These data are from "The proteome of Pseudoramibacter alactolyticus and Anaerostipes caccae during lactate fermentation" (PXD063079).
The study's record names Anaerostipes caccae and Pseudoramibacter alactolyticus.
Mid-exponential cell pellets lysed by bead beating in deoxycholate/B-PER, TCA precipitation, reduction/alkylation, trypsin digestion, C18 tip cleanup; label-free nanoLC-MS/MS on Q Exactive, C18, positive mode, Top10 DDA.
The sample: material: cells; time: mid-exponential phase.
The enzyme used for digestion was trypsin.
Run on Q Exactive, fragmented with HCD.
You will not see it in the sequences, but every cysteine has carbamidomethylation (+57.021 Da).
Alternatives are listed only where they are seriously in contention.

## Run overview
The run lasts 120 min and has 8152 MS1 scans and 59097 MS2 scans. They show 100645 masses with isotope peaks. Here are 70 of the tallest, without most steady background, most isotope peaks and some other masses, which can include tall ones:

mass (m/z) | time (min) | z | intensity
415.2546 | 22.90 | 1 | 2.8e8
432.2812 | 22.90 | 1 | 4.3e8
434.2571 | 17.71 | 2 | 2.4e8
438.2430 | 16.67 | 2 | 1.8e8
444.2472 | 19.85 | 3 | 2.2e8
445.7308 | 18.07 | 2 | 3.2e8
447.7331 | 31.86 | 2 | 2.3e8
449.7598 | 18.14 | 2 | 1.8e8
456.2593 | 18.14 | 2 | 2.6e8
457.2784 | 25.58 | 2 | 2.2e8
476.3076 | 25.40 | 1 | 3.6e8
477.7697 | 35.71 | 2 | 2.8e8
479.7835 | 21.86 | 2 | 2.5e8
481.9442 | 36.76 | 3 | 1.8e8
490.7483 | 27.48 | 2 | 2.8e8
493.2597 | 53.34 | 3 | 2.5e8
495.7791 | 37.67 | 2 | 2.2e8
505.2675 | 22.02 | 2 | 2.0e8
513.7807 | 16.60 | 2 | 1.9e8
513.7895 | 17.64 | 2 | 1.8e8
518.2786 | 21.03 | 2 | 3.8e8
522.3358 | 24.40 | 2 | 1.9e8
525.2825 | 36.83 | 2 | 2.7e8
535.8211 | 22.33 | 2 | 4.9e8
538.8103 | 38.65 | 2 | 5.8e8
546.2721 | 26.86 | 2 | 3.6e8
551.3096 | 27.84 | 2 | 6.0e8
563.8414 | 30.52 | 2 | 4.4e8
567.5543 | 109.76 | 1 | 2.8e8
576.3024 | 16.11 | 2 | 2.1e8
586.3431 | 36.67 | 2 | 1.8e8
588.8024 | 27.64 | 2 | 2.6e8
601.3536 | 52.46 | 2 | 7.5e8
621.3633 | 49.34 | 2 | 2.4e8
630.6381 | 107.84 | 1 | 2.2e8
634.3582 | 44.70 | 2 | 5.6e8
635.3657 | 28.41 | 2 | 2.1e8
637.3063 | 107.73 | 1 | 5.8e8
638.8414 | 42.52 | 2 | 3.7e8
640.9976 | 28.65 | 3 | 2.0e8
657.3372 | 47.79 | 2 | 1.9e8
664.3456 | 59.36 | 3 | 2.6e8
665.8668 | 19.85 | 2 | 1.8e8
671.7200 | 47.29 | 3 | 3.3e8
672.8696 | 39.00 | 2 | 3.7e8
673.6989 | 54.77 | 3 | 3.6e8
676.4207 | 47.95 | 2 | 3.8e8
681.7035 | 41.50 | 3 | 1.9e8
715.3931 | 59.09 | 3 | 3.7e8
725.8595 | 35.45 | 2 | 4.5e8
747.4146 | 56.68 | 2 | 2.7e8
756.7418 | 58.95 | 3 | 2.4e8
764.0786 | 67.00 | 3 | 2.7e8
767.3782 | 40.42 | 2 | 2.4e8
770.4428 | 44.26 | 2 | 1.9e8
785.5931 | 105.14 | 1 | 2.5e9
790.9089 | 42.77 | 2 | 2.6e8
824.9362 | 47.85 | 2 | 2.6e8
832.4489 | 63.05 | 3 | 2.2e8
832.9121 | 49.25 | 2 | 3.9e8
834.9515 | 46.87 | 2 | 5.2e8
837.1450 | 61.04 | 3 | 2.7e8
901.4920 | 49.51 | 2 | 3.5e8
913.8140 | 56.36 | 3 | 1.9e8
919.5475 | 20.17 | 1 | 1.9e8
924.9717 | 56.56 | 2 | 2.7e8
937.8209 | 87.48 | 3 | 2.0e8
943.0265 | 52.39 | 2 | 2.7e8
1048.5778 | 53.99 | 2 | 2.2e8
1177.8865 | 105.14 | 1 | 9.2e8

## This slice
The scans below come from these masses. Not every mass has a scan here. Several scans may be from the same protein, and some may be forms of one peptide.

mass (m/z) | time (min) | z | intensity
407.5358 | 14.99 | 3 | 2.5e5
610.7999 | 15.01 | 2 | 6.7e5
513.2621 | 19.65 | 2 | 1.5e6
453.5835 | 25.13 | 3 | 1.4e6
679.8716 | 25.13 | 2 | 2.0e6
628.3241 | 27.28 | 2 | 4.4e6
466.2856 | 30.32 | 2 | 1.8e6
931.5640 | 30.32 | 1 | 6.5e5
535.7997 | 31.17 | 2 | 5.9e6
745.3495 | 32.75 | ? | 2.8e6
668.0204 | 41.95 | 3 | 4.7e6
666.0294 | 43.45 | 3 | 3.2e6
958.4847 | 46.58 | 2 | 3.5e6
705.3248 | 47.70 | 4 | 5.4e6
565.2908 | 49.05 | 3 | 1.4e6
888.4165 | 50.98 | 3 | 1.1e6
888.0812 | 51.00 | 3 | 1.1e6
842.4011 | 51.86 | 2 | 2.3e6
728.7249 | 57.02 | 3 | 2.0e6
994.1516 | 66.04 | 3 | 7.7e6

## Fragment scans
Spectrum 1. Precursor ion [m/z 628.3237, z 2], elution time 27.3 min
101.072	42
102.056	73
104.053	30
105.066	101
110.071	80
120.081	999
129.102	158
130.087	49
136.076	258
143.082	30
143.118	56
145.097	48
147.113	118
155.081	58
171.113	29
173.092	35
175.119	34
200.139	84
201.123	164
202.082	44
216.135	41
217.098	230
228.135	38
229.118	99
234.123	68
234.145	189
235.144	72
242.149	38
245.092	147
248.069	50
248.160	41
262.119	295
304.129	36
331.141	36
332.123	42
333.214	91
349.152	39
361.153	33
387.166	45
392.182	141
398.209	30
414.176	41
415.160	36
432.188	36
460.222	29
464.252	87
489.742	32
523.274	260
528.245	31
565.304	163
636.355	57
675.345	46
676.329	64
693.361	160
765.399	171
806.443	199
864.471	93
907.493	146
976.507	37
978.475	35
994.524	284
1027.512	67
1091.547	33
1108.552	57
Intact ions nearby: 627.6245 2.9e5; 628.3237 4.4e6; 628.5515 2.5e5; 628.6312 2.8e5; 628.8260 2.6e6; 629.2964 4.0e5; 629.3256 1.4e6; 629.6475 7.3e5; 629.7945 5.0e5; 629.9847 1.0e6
Peptide call: FNSTLQTMVSK
Certainty: 99%
Protein: Mannosyl-glycoprotein endo-beta-N-acetylglucosaminidase (ANACAC_00137, B0M9G9, Anaerostipes caccae)
Annotated peaks:
y1 147.113
y2 234.145
y3 333.214
y4 464.252
y5 565.304
y6 693.361
y7 806.443
y8 907.493
y9 994.524
b2 262.119
b3 349.152
y1-18 129.102
y1-17 130.087
y2-18 216.135
y6-18 675.345
y6-17 676.329
y9-18 976.507
y10-17 1091.547
b2-17 245.092
b3-18 331.141
b3-17 332.123
b4-18 432.188
a2 234.123
internal NS 202.082
internal LQ 242.149
internal QTM 361.153
internal QTMV 460.222
Q immonium 101.072
M immonium 104.053
F immonium 120.081

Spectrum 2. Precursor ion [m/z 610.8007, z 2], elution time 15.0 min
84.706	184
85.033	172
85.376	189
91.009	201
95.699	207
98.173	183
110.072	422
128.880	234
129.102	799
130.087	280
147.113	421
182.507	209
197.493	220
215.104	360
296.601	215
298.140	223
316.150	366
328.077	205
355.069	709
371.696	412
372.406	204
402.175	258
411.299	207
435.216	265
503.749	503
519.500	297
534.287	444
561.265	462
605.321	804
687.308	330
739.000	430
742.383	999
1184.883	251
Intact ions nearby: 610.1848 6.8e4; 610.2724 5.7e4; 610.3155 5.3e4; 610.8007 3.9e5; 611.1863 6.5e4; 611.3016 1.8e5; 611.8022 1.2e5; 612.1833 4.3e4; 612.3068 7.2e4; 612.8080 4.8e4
Peptide call: VDTYHAVNSSK
Certainty: 99%
Protein: Mannosyl-glycoprotein endo-beta-N-acetylglucosaminidase (ANACAC_00137, B0M9G9, Anaerostipes caccae)
Annotated peaks:
y1 147.113
y4 435.216
y5 534.287
y6 605.321
y7 742.383
y7^2 371.696
y9^2 503.749
y10^2 561.265
b2 215.104
b3 316.150
b6 687.308
y1-18 129.102
y1-17 130.087
b3-18 298.140
internal TYH 402.175
H immonium 110.072

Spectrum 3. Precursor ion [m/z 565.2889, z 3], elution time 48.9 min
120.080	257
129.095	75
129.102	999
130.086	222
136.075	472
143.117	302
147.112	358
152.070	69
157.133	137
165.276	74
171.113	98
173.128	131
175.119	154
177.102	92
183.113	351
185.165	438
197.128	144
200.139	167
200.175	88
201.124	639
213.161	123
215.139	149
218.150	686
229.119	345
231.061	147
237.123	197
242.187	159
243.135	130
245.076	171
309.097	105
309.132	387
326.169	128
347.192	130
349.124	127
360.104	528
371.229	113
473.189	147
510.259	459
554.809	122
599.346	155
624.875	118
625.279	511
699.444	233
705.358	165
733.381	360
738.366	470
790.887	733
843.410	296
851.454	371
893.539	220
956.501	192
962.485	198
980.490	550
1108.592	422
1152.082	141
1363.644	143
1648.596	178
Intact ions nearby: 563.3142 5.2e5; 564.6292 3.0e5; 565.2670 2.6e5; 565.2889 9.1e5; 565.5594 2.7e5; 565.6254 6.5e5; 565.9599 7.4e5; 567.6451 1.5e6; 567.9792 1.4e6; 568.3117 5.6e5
Peptide call: LDDELKELLDYEAK
Certainty: 99%
Protein: DAK1 domain protein (ANACAC_02148, B0MFP9, Anaerostipes caccae)
Annotated peaks:
y1 147.112
y2 218.150
y3 347.192
y4 510.259
y5 625.279
y6 738.366
y7 851.454
y8 980.490
y9 1108.592
y12^2 733.381
y13^2 790.887
b2 229.119
b4 473.189
b7 843.410
b8 956.501
y1-18 129.102
y1-17 130.086
y2-18 200.139
y8-18 962.485
a2 201.124
internal EL-28 215.139
internal DD 231.061
internal LK 242.187
internal EL 243.135
internal DE 245.076
internal DDE 360.104
internal ELK 371.229
Y immonium 136.075

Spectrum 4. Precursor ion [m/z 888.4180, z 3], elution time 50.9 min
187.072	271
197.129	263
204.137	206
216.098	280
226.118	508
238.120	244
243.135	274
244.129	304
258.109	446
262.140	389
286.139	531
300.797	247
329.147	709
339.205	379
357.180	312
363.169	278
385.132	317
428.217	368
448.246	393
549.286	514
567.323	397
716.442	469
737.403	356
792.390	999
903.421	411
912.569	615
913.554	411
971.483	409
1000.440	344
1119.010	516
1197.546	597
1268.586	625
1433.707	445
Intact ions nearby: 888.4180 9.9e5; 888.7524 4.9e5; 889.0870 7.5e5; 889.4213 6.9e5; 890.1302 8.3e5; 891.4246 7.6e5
Peptide call: AVDAAPQLCGFTYAYNQGWTSVDK via the M+1 peak
Certainty: 90%
Protein: Mannosyl-glycoprotein endo-beta-N-acetylglucosaminidase (ANACAC_00137, B0M9G9, Anaerostipes caccae)
Annotated peaks:
y2 262.140
y4 448.246
y5 549.286
y7 792.390
y10 1197.546
y11 1268.586
b3 286.139
b4 357.180
b5 428.217
y2-18 244.129
y8-17 903.421
internal DAA 258.109
internal PQL 339.205

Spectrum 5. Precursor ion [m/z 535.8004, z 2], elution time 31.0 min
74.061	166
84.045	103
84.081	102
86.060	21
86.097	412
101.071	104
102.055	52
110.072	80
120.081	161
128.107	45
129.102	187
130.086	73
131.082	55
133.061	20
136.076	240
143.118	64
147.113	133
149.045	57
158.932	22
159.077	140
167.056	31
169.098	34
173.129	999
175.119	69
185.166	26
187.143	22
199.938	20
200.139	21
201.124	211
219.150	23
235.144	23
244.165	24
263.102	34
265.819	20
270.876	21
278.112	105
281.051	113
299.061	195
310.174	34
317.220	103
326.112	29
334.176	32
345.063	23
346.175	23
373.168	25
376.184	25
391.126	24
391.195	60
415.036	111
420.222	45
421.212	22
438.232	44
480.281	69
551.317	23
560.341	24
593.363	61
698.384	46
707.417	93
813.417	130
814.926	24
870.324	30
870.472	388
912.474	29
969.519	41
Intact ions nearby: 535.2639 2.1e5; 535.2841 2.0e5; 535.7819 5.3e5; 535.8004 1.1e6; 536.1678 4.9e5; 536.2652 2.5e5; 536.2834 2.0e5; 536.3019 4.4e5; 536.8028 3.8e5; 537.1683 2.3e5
Peptide call: TVYNLYGIK
Certainty: 99%
Protein: Mannosyl-glycoprotein endo-beta-N-acetylglucosaminidase (ANACAC_00137, B0M9G9, Anaerostipes caccae)
Annotated peaks:
y1 147.113
y3 317.220
y4 480.281
y5 593.363
y7 870.472
b2 201.124
y1-18 129.102
y1-17 130.086
b3-18 346.175
a1 74.061
a2 173.129
internal YN 278.112
internal LYG 334.176
internal YNL 391.195
K-17 immonium 84.081
L/I immonium 86.097
Y immonium 136.076

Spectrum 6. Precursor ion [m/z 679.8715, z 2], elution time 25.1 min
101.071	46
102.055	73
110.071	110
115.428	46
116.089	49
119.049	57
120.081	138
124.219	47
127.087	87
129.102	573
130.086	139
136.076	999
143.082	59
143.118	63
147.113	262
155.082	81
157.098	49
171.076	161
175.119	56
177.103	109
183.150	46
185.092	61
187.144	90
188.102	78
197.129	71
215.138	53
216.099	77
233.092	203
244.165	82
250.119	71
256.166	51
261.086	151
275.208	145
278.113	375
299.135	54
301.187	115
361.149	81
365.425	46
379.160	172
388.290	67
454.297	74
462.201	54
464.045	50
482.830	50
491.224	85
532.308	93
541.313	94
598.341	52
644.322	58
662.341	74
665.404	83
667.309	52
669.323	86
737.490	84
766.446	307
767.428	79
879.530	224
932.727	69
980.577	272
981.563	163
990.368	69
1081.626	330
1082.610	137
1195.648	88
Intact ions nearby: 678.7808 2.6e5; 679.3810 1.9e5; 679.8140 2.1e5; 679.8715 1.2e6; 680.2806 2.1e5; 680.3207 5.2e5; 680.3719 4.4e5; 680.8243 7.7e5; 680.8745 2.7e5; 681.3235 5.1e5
Peptide call: YNTTLTNYIKK
Certainty: 99%
Protein: Mannosyl-glycoprotein endo-beta-N-acetylglucosaminidase (ANACAC_00137, B0M9G9, Anaerostipes caccae)
Annotated peaks:
y1 147.113
y2 275.208
y3 388.290
y5 665.404
y6 766.446
y7 879.530
y8 980.577
y9 1081.626
y9^2 541.313
y10^2 598.341
b2 278.113
b3 379.160
y1-18 129.102
y1-17 130.086
y9-18^2 532.308
b2-17 261.086
b3-18 361.149
b4-18 462.201
a2 250.119
internal TL-28 187.144
internal NT-28 188.102
internal TL-18 197.129
internal TL 215.138
internal NT 216.099
Y immonium 136.076

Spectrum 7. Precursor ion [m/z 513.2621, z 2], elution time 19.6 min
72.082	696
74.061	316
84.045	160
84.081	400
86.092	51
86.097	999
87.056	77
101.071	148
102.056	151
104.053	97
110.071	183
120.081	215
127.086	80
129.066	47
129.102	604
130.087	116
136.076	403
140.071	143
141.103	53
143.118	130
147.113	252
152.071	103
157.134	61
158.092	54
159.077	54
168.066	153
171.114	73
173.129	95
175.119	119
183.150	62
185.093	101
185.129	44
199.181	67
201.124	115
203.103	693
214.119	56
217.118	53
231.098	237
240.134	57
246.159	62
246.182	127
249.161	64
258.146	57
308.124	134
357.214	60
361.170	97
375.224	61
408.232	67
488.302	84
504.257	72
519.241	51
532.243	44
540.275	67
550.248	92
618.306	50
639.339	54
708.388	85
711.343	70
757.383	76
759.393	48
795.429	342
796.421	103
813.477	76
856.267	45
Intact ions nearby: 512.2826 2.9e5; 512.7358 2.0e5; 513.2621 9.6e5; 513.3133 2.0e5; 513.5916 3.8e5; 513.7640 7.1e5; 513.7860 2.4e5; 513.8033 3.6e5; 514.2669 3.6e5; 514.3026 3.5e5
Peptide call: TESGYLEVK
Certainty: 99%
Protein: Mannosyl-glycoprotein endo-beta-N-acetylglucosaminidase (ANACAC_00137, B0M9G9, Anaerostipes caccae)
Annotated peaks:
y1 147.113
y2 246.182
y3 375.224
y4 488.302
y6 708.388
y7 795.429
b2 231.098
y1-18 129.102
y1-17 130.087
y3-18 357.214
a1 74.061
a2 203.103
precursor-18^2 504.257
internal SGY 308.124
V immonium 72.082
E-18 immonium 84.045
K-17 immonium 84.081
L/I immonium 86.097
E immonium 102.056
Y immonium 136.076

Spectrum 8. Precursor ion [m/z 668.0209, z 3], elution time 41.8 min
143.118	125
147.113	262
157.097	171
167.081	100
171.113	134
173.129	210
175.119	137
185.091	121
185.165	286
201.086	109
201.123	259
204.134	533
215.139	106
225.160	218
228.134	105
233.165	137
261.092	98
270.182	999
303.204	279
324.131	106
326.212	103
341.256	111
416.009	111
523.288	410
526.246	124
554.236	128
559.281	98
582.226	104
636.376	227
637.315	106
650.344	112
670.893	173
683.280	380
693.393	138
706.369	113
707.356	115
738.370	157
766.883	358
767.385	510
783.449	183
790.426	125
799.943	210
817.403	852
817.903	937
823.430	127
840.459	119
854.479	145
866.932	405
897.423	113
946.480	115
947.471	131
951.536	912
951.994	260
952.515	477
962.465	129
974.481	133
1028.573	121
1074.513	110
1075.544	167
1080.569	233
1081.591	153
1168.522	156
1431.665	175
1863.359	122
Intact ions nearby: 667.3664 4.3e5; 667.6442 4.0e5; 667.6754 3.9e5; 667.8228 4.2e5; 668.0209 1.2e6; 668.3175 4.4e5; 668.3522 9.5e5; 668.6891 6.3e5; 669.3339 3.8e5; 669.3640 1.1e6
Peptide call: VGLVTGGGSGHEPAFLGYVGK
Certainty: 99%
Protein: DAK1 domain protein (ANACAC_02148, B0MFP9, Anaerostipes caccae)
Annotated peaks:
y1 147.113
y2 204.134
y3 303.204
y5 523.288
y6 636.376
y7 783.449
y8 854.479
y9 951.536
y10 1080.569
y15^2 738.370
y16^2 766.883
y17^2 817.403
y18^2 866.932
y20^2 951.994
b2 157.097
b3 270.182
internal GL-28 143.118
internal GL 171.113
internal VT-28 173.129
internal VT 201.123
internal GHE 324.131
y16^2 iso1 767.385
y17^2 iso1 817.903

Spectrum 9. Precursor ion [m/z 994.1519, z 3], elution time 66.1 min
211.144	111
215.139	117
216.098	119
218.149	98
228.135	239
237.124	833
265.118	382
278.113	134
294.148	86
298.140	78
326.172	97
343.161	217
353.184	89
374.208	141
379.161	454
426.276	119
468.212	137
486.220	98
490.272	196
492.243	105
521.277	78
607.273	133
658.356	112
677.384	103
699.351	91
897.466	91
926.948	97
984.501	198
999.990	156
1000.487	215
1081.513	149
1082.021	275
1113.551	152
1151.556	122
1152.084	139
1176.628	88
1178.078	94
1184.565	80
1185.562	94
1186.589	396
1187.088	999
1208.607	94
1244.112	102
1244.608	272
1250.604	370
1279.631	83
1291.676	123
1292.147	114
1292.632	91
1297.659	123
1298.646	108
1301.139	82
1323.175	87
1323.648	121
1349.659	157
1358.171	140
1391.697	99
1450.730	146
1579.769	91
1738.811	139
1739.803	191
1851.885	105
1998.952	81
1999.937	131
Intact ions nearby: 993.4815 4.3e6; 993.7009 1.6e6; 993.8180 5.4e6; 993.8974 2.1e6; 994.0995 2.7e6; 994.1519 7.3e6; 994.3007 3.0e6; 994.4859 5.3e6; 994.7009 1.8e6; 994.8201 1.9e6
Peptide call: TYNLDPLYFLCQTVHESGYGTSTLAK via the M+2 peak
Certainty: 98%
Protein: Mannosyl-glycoprotein endo-beta-N-acetylglucosaminidase (ANACAC_00137, B0M9G9, Anaerostipes caccae)
Annotated peaks:
y2 218.149
y7 677.384
y9 897.466
y10 984.501
y11 1113.551
y12 1250.604
y13 1349.659
y14 1450.730
y16 1738.811
y17 1851.885
y18 1998.952
y18^2 999.990
y19^2 1081.513
y21^2 1186.589
y22^2 1244.112
b2 265.118
b3 379.161
b4 492.243
b5 607.273
y21-17^2 1178.078
y23-17^2 1292.147
a2 237.124
internal PL 211.144
internal TL 215.139
internal NL 228.135
internal YN 278.113
internal LDP 326.172
internal NLD 343.161
internal PLY 374.208
internal PLYF 521.277
y18^2 iso1 1000.487
y19^2 iso1 1082.021
y21^2 iso1 1187.088
y22^2 iso1 1244.608
y16 iso1 1739.803

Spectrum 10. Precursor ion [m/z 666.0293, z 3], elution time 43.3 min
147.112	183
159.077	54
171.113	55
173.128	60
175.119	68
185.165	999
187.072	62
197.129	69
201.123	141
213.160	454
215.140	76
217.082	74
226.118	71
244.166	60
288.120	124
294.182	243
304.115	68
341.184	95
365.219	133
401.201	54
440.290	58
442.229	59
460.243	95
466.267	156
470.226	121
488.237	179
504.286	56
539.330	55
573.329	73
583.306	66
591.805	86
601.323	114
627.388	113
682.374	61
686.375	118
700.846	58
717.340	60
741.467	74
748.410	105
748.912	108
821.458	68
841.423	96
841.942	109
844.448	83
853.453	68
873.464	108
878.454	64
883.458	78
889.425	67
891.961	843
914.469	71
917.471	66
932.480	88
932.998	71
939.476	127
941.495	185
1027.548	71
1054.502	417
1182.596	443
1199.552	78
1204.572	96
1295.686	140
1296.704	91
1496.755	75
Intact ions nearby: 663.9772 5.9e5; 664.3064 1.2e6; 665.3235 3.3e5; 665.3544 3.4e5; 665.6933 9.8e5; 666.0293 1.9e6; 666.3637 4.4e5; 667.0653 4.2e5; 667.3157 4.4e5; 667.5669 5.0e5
Peptide call: IVTGESLIKDSSGEITAFK via the M+1 peak
Certainty: 99%
Protein: Mannosyl-glycoprotein endo-beta-N-acetylglucosaminidase (ANACAC_00137, B0M9G9, Anaerostipes caccae)
Annotated peaks:
y1 147.112
y2 294.182
y3 365.219
y4 466.267
y9 939.476
y10 1054.502
y11 1182.596
y11^2 591.805
y12 1295.686
y14^2 748.410
y17^2 891.961
y18^2 941.495
b2 213.160
y17-17^2 883.458
y18-18^2 932.480
b7-18 682.374
a2 185.165
internal TG 159.077
internal VT-28 173.128
internal GE 187.072
internal IT-18 197.129
internal VT 201.123
internal IT 215.140
internal ES 217.082
internal TGE 288.120
internal GEIT 401.201
y14^2 iso1 748.912

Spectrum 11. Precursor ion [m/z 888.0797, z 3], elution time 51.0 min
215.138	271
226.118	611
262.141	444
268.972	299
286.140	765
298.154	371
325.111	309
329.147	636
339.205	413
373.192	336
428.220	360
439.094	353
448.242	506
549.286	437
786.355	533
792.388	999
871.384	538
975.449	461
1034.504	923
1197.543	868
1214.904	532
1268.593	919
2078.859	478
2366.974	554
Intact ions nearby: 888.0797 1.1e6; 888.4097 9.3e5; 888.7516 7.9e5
Peptide call: AVDAAPQLCGFTYAYNQGWTSVDK
Certainty: 90%
Protein: Mannosyl-glycoprotein endo-beta-N-acetylglucosaminidase (ANACAC_00137, B0M9G9, Anaerostipes caccae)
Annotated peaks:
y2 262.141
y4 448.242
y5 549.286
y7 792.388
y9 1034.504
y10 1197.543
y11 1268.593
b3 286.140
b5 428.220
internal PQ 226.118
internal PQL 339.205

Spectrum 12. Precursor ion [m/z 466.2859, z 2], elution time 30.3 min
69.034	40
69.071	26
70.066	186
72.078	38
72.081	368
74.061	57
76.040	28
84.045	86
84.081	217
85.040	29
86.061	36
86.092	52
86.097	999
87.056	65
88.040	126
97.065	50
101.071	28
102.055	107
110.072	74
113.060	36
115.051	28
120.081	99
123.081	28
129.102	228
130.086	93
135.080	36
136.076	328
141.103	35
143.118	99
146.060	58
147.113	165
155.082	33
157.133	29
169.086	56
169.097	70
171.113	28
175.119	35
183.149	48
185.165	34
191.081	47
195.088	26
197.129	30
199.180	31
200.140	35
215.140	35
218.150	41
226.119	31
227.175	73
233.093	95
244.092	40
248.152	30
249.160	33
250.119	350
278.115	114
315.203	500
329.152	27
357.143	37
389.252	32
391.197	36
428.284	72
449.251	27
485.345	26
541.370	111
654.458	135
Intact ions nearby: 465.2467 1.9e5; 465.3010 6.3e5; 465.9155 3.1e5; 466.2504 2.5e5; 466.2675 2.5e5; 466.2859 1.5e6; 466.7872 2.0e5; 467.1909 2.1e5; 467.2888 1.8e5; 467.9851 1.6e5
Peptide call: NYILLPAK
Certainty: 99%
Protein: Mannosyl-glycoprotein endo-beta-N-acetylglucosaminidase (ANACAC_00137, B0M9G9, Anaerostipes caccae)
Annotated peaks:
y1 147.113
y2 218.150
y3 315.203
y4 428.284
y5 541.370
y6 654.458
b2 278.115
b3 391.197
y1-18 129.102
y1-17 130.086
y2-18 200.140
a1 87.056
a2 250.119
internal PA-28 141.103
internal PA 169.097
internal IL-28 199.180
internal IL 227.175
P immonium 70.066
K-17 immonium 84.081
L/I immonium 86.097
Y immonium 136.076

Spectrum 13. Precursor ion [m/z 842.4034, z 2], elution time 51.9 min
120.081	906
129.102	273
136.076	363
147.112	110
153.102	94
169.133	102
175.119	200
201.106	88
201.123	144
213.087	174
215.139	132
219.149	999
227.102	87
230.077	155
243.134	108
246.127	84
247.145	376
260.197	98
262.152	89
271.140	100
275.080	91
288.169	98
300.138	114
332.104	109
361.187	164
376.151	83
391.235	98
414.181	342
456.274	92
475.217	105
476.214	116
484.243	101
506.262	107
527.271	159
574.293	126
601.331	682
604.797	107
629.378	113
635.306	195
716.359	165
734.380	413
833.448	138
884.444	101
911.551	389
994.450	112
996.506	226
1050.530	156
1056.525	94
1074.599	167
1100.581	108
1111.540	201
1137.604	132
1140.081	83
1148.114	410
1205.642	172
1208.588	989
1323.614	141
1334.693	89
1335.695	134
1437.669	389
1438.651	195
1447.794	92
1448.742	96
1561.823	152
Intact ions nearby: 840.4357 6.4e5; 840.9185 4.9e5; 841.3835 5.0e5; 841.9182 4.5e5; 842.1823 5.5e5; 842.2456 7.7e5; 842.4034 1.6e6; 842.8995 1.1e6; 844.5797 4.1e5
Peptide call: FVNDPDYVVEDMLK
Certainty: 99%
Protein: DAK1 domain protein (ANACAC_02148, B0MFP9, Anaerostipes caccae)
Annotated peaks:
y1 147.112
y2 260.197
y3 391.235
y4 506.262
y5 635.306
y6 734.380
y7 833.448
y8 996.506
y9 1111.540
y10 1208.588
y10^2 604.797
y11 1323.614
y12 1437.669
b2 247.145
b3 361.187
b4 476.214
y1-18 129.102
y6-18 716.359
a2 219.149
internal DP 213.087
internal ND 230.077
internal PDY 376.151
internal PDYV 475.217
F immonium 120.081
Y immonium 136.076

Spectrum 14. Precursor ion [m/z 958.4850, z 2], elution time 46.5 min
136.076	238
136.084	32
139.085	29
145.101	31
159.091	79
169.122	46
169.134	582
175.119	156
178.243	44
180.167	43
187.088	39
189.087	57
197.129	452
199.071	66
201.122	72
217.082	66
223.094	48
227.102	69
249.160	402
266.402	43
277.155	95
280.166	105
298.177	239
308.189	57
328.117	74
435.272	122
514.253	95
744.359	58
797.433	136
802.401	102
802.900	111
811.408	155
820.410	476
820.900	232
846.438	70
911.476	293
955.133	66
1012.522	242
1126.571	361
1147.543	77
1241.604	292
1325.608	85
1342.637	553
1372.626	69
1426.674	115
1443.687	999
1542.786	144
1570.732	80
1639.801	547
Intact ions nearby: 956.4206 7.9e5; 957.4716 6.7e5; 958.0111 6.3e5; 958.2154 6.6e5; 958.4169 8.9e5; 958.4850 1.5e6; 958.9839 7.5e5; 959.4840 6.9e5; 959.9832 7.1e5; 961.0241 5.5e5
Peptide call: YIPVTTDNTNSFQFLR
Certainty: 99%
Protein: Mannosyl-glycoprotein endo-beta-N-acetylglucosaminidase (ANACAC_00137, B0M9G9, Anaerostipes caccae)
Annotated peaks:
y1 175.119
y3 435.272
y6 797.433
y7 911.476
y8 1012.522
y9 1126.571
y10 1241.604
y11 1342.637
y12 1443.687
y14 1639.801
y14^2 820.410
b2 277.155
y11-17 1325.608
y12-17 1426.674
y14-18^2 811.408
a2 249.160
internal PV-28 169.134
internal TD-28 189.087
internal PV 197.129
internal TD-18 199.071
internal VT 201.122
internal TD 217.082
internal PVT-18 280.166
internal PVT 298.177
internal PVTTD 514.253
Y immonium 136.076

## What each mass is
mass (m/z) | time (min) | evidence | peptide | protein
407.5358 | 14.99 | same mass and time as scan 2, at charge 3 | VDTYHAVNSSK | Mannosyl-glycoprotein endo-beta-N-acetylglucosaminidase (B0M9G9)
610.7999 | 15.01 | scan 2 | VDTYHAVNSSK | Mannosyl-glycoprotein endo-beta-N-acetylglucosaminidase (B0M9G9)
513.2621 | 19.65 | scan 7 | TESGYLEVK | Mannosyl-glycoprotein endo-beta-N-acetylglucosaminidase (B0M9G9)
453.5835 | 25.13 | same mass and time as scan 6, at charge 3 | YNTTLTNYIKK | Mannosyl-glycoprotein endo-beta-N-acetylglucosaminidase (B0M9G9)
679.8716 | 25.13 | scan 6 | YNTTLTNYIKK | Mannosyl-glycoprotein endo-beta-N-acetylglucosaminidase (B0M9G9)
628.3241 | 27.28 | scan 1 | FNSTLQTMVSK | Mannosyl-glycoprotein endo-beta-N-acetylglucosaminidase (B0M9G9)
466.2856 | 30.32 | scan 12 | NYILLPAK | Mannosyl-glycoprotein endo-beta-N-acetylglucosaminidase (B0M9G9)
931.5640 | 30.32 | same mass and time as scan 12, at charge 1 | NYILLPAK | Mannosyl-glycoprotein endo-beta-N-acetylglucosaminidase (B0M9G9)
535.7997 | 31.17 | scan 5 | TVYNLYGIK | Mannosyl-glycoprotein endo-beta-N-acetylglucosaminidase (B0M9G9)
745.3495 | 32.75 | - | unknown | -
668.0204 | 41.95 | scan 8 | VGLVTGGGSGHEPAFLGYVGK | DAK1 domain protein (B0MFP9)
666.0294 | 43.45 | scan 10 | IVTGESLIKDSSGEITAFK via the M+1 peak | Mannosyl-glycoprotein endo-beta-N-acetylglucosaminidase (B0M9G9)
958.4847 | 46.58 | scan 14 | YIPVTTDNTNSFQFLR | Mannosyl-glycoprotein endo-beta-N-acetylglucosaminidase (B0M9G9)
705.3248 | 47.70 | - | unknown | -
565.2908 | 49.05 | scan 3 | LDDELKELLDYEAK | DAK1 domain protein (B0MFP9)
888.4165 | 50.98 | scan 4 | AVDAAPQLCGFTYAYNQGWTSVDK via the M+1 peak | Mannosyl-glycoprotein endo-beta-N-acetylglucosaminidase (B0M9G9)
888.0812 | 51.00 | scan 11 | AVDAAPQLCGFTYAYNQGWTSVDK | Mannosyl-glycoprotein endo-beta-N-acetylglucosaminidase (B0M9G9)
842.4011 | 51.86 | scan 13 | FVNDPDYVVEDMLK | DAK1 domain protein (B0MFP9)
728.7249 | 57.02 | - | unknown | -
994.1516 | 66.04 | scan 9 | TYNLDPLYFLCQTVHESGYGTSTLAK via the M+2 peak | Mannosyl-glycoprotein endo-beta-N-acetylglucosaminidase (B0M9G9)

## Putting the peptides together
- Scans 1, 2, 4, 5, 6, 7, 9, 10, 11, 12 and 14: 10 peptides of Mannosyl-glycoprotein endo-beta-N-acetylglucosaminidase (ANACAC_00137, B0M9G9, Anaerostipes caccae). These scans cover residues 68-75, 117-127, 145-182, 201-226, 247-265, 281-289 and 299-331 of its 406 residues.
- Scans 3, 8 and 13: 3 peptides of DAK1 domain protein (ANACAC_02148, B0MFP9, Anaerostipes caccae). These scans cover residues 4-17, 48-68 and 313-326 of its 334 residues.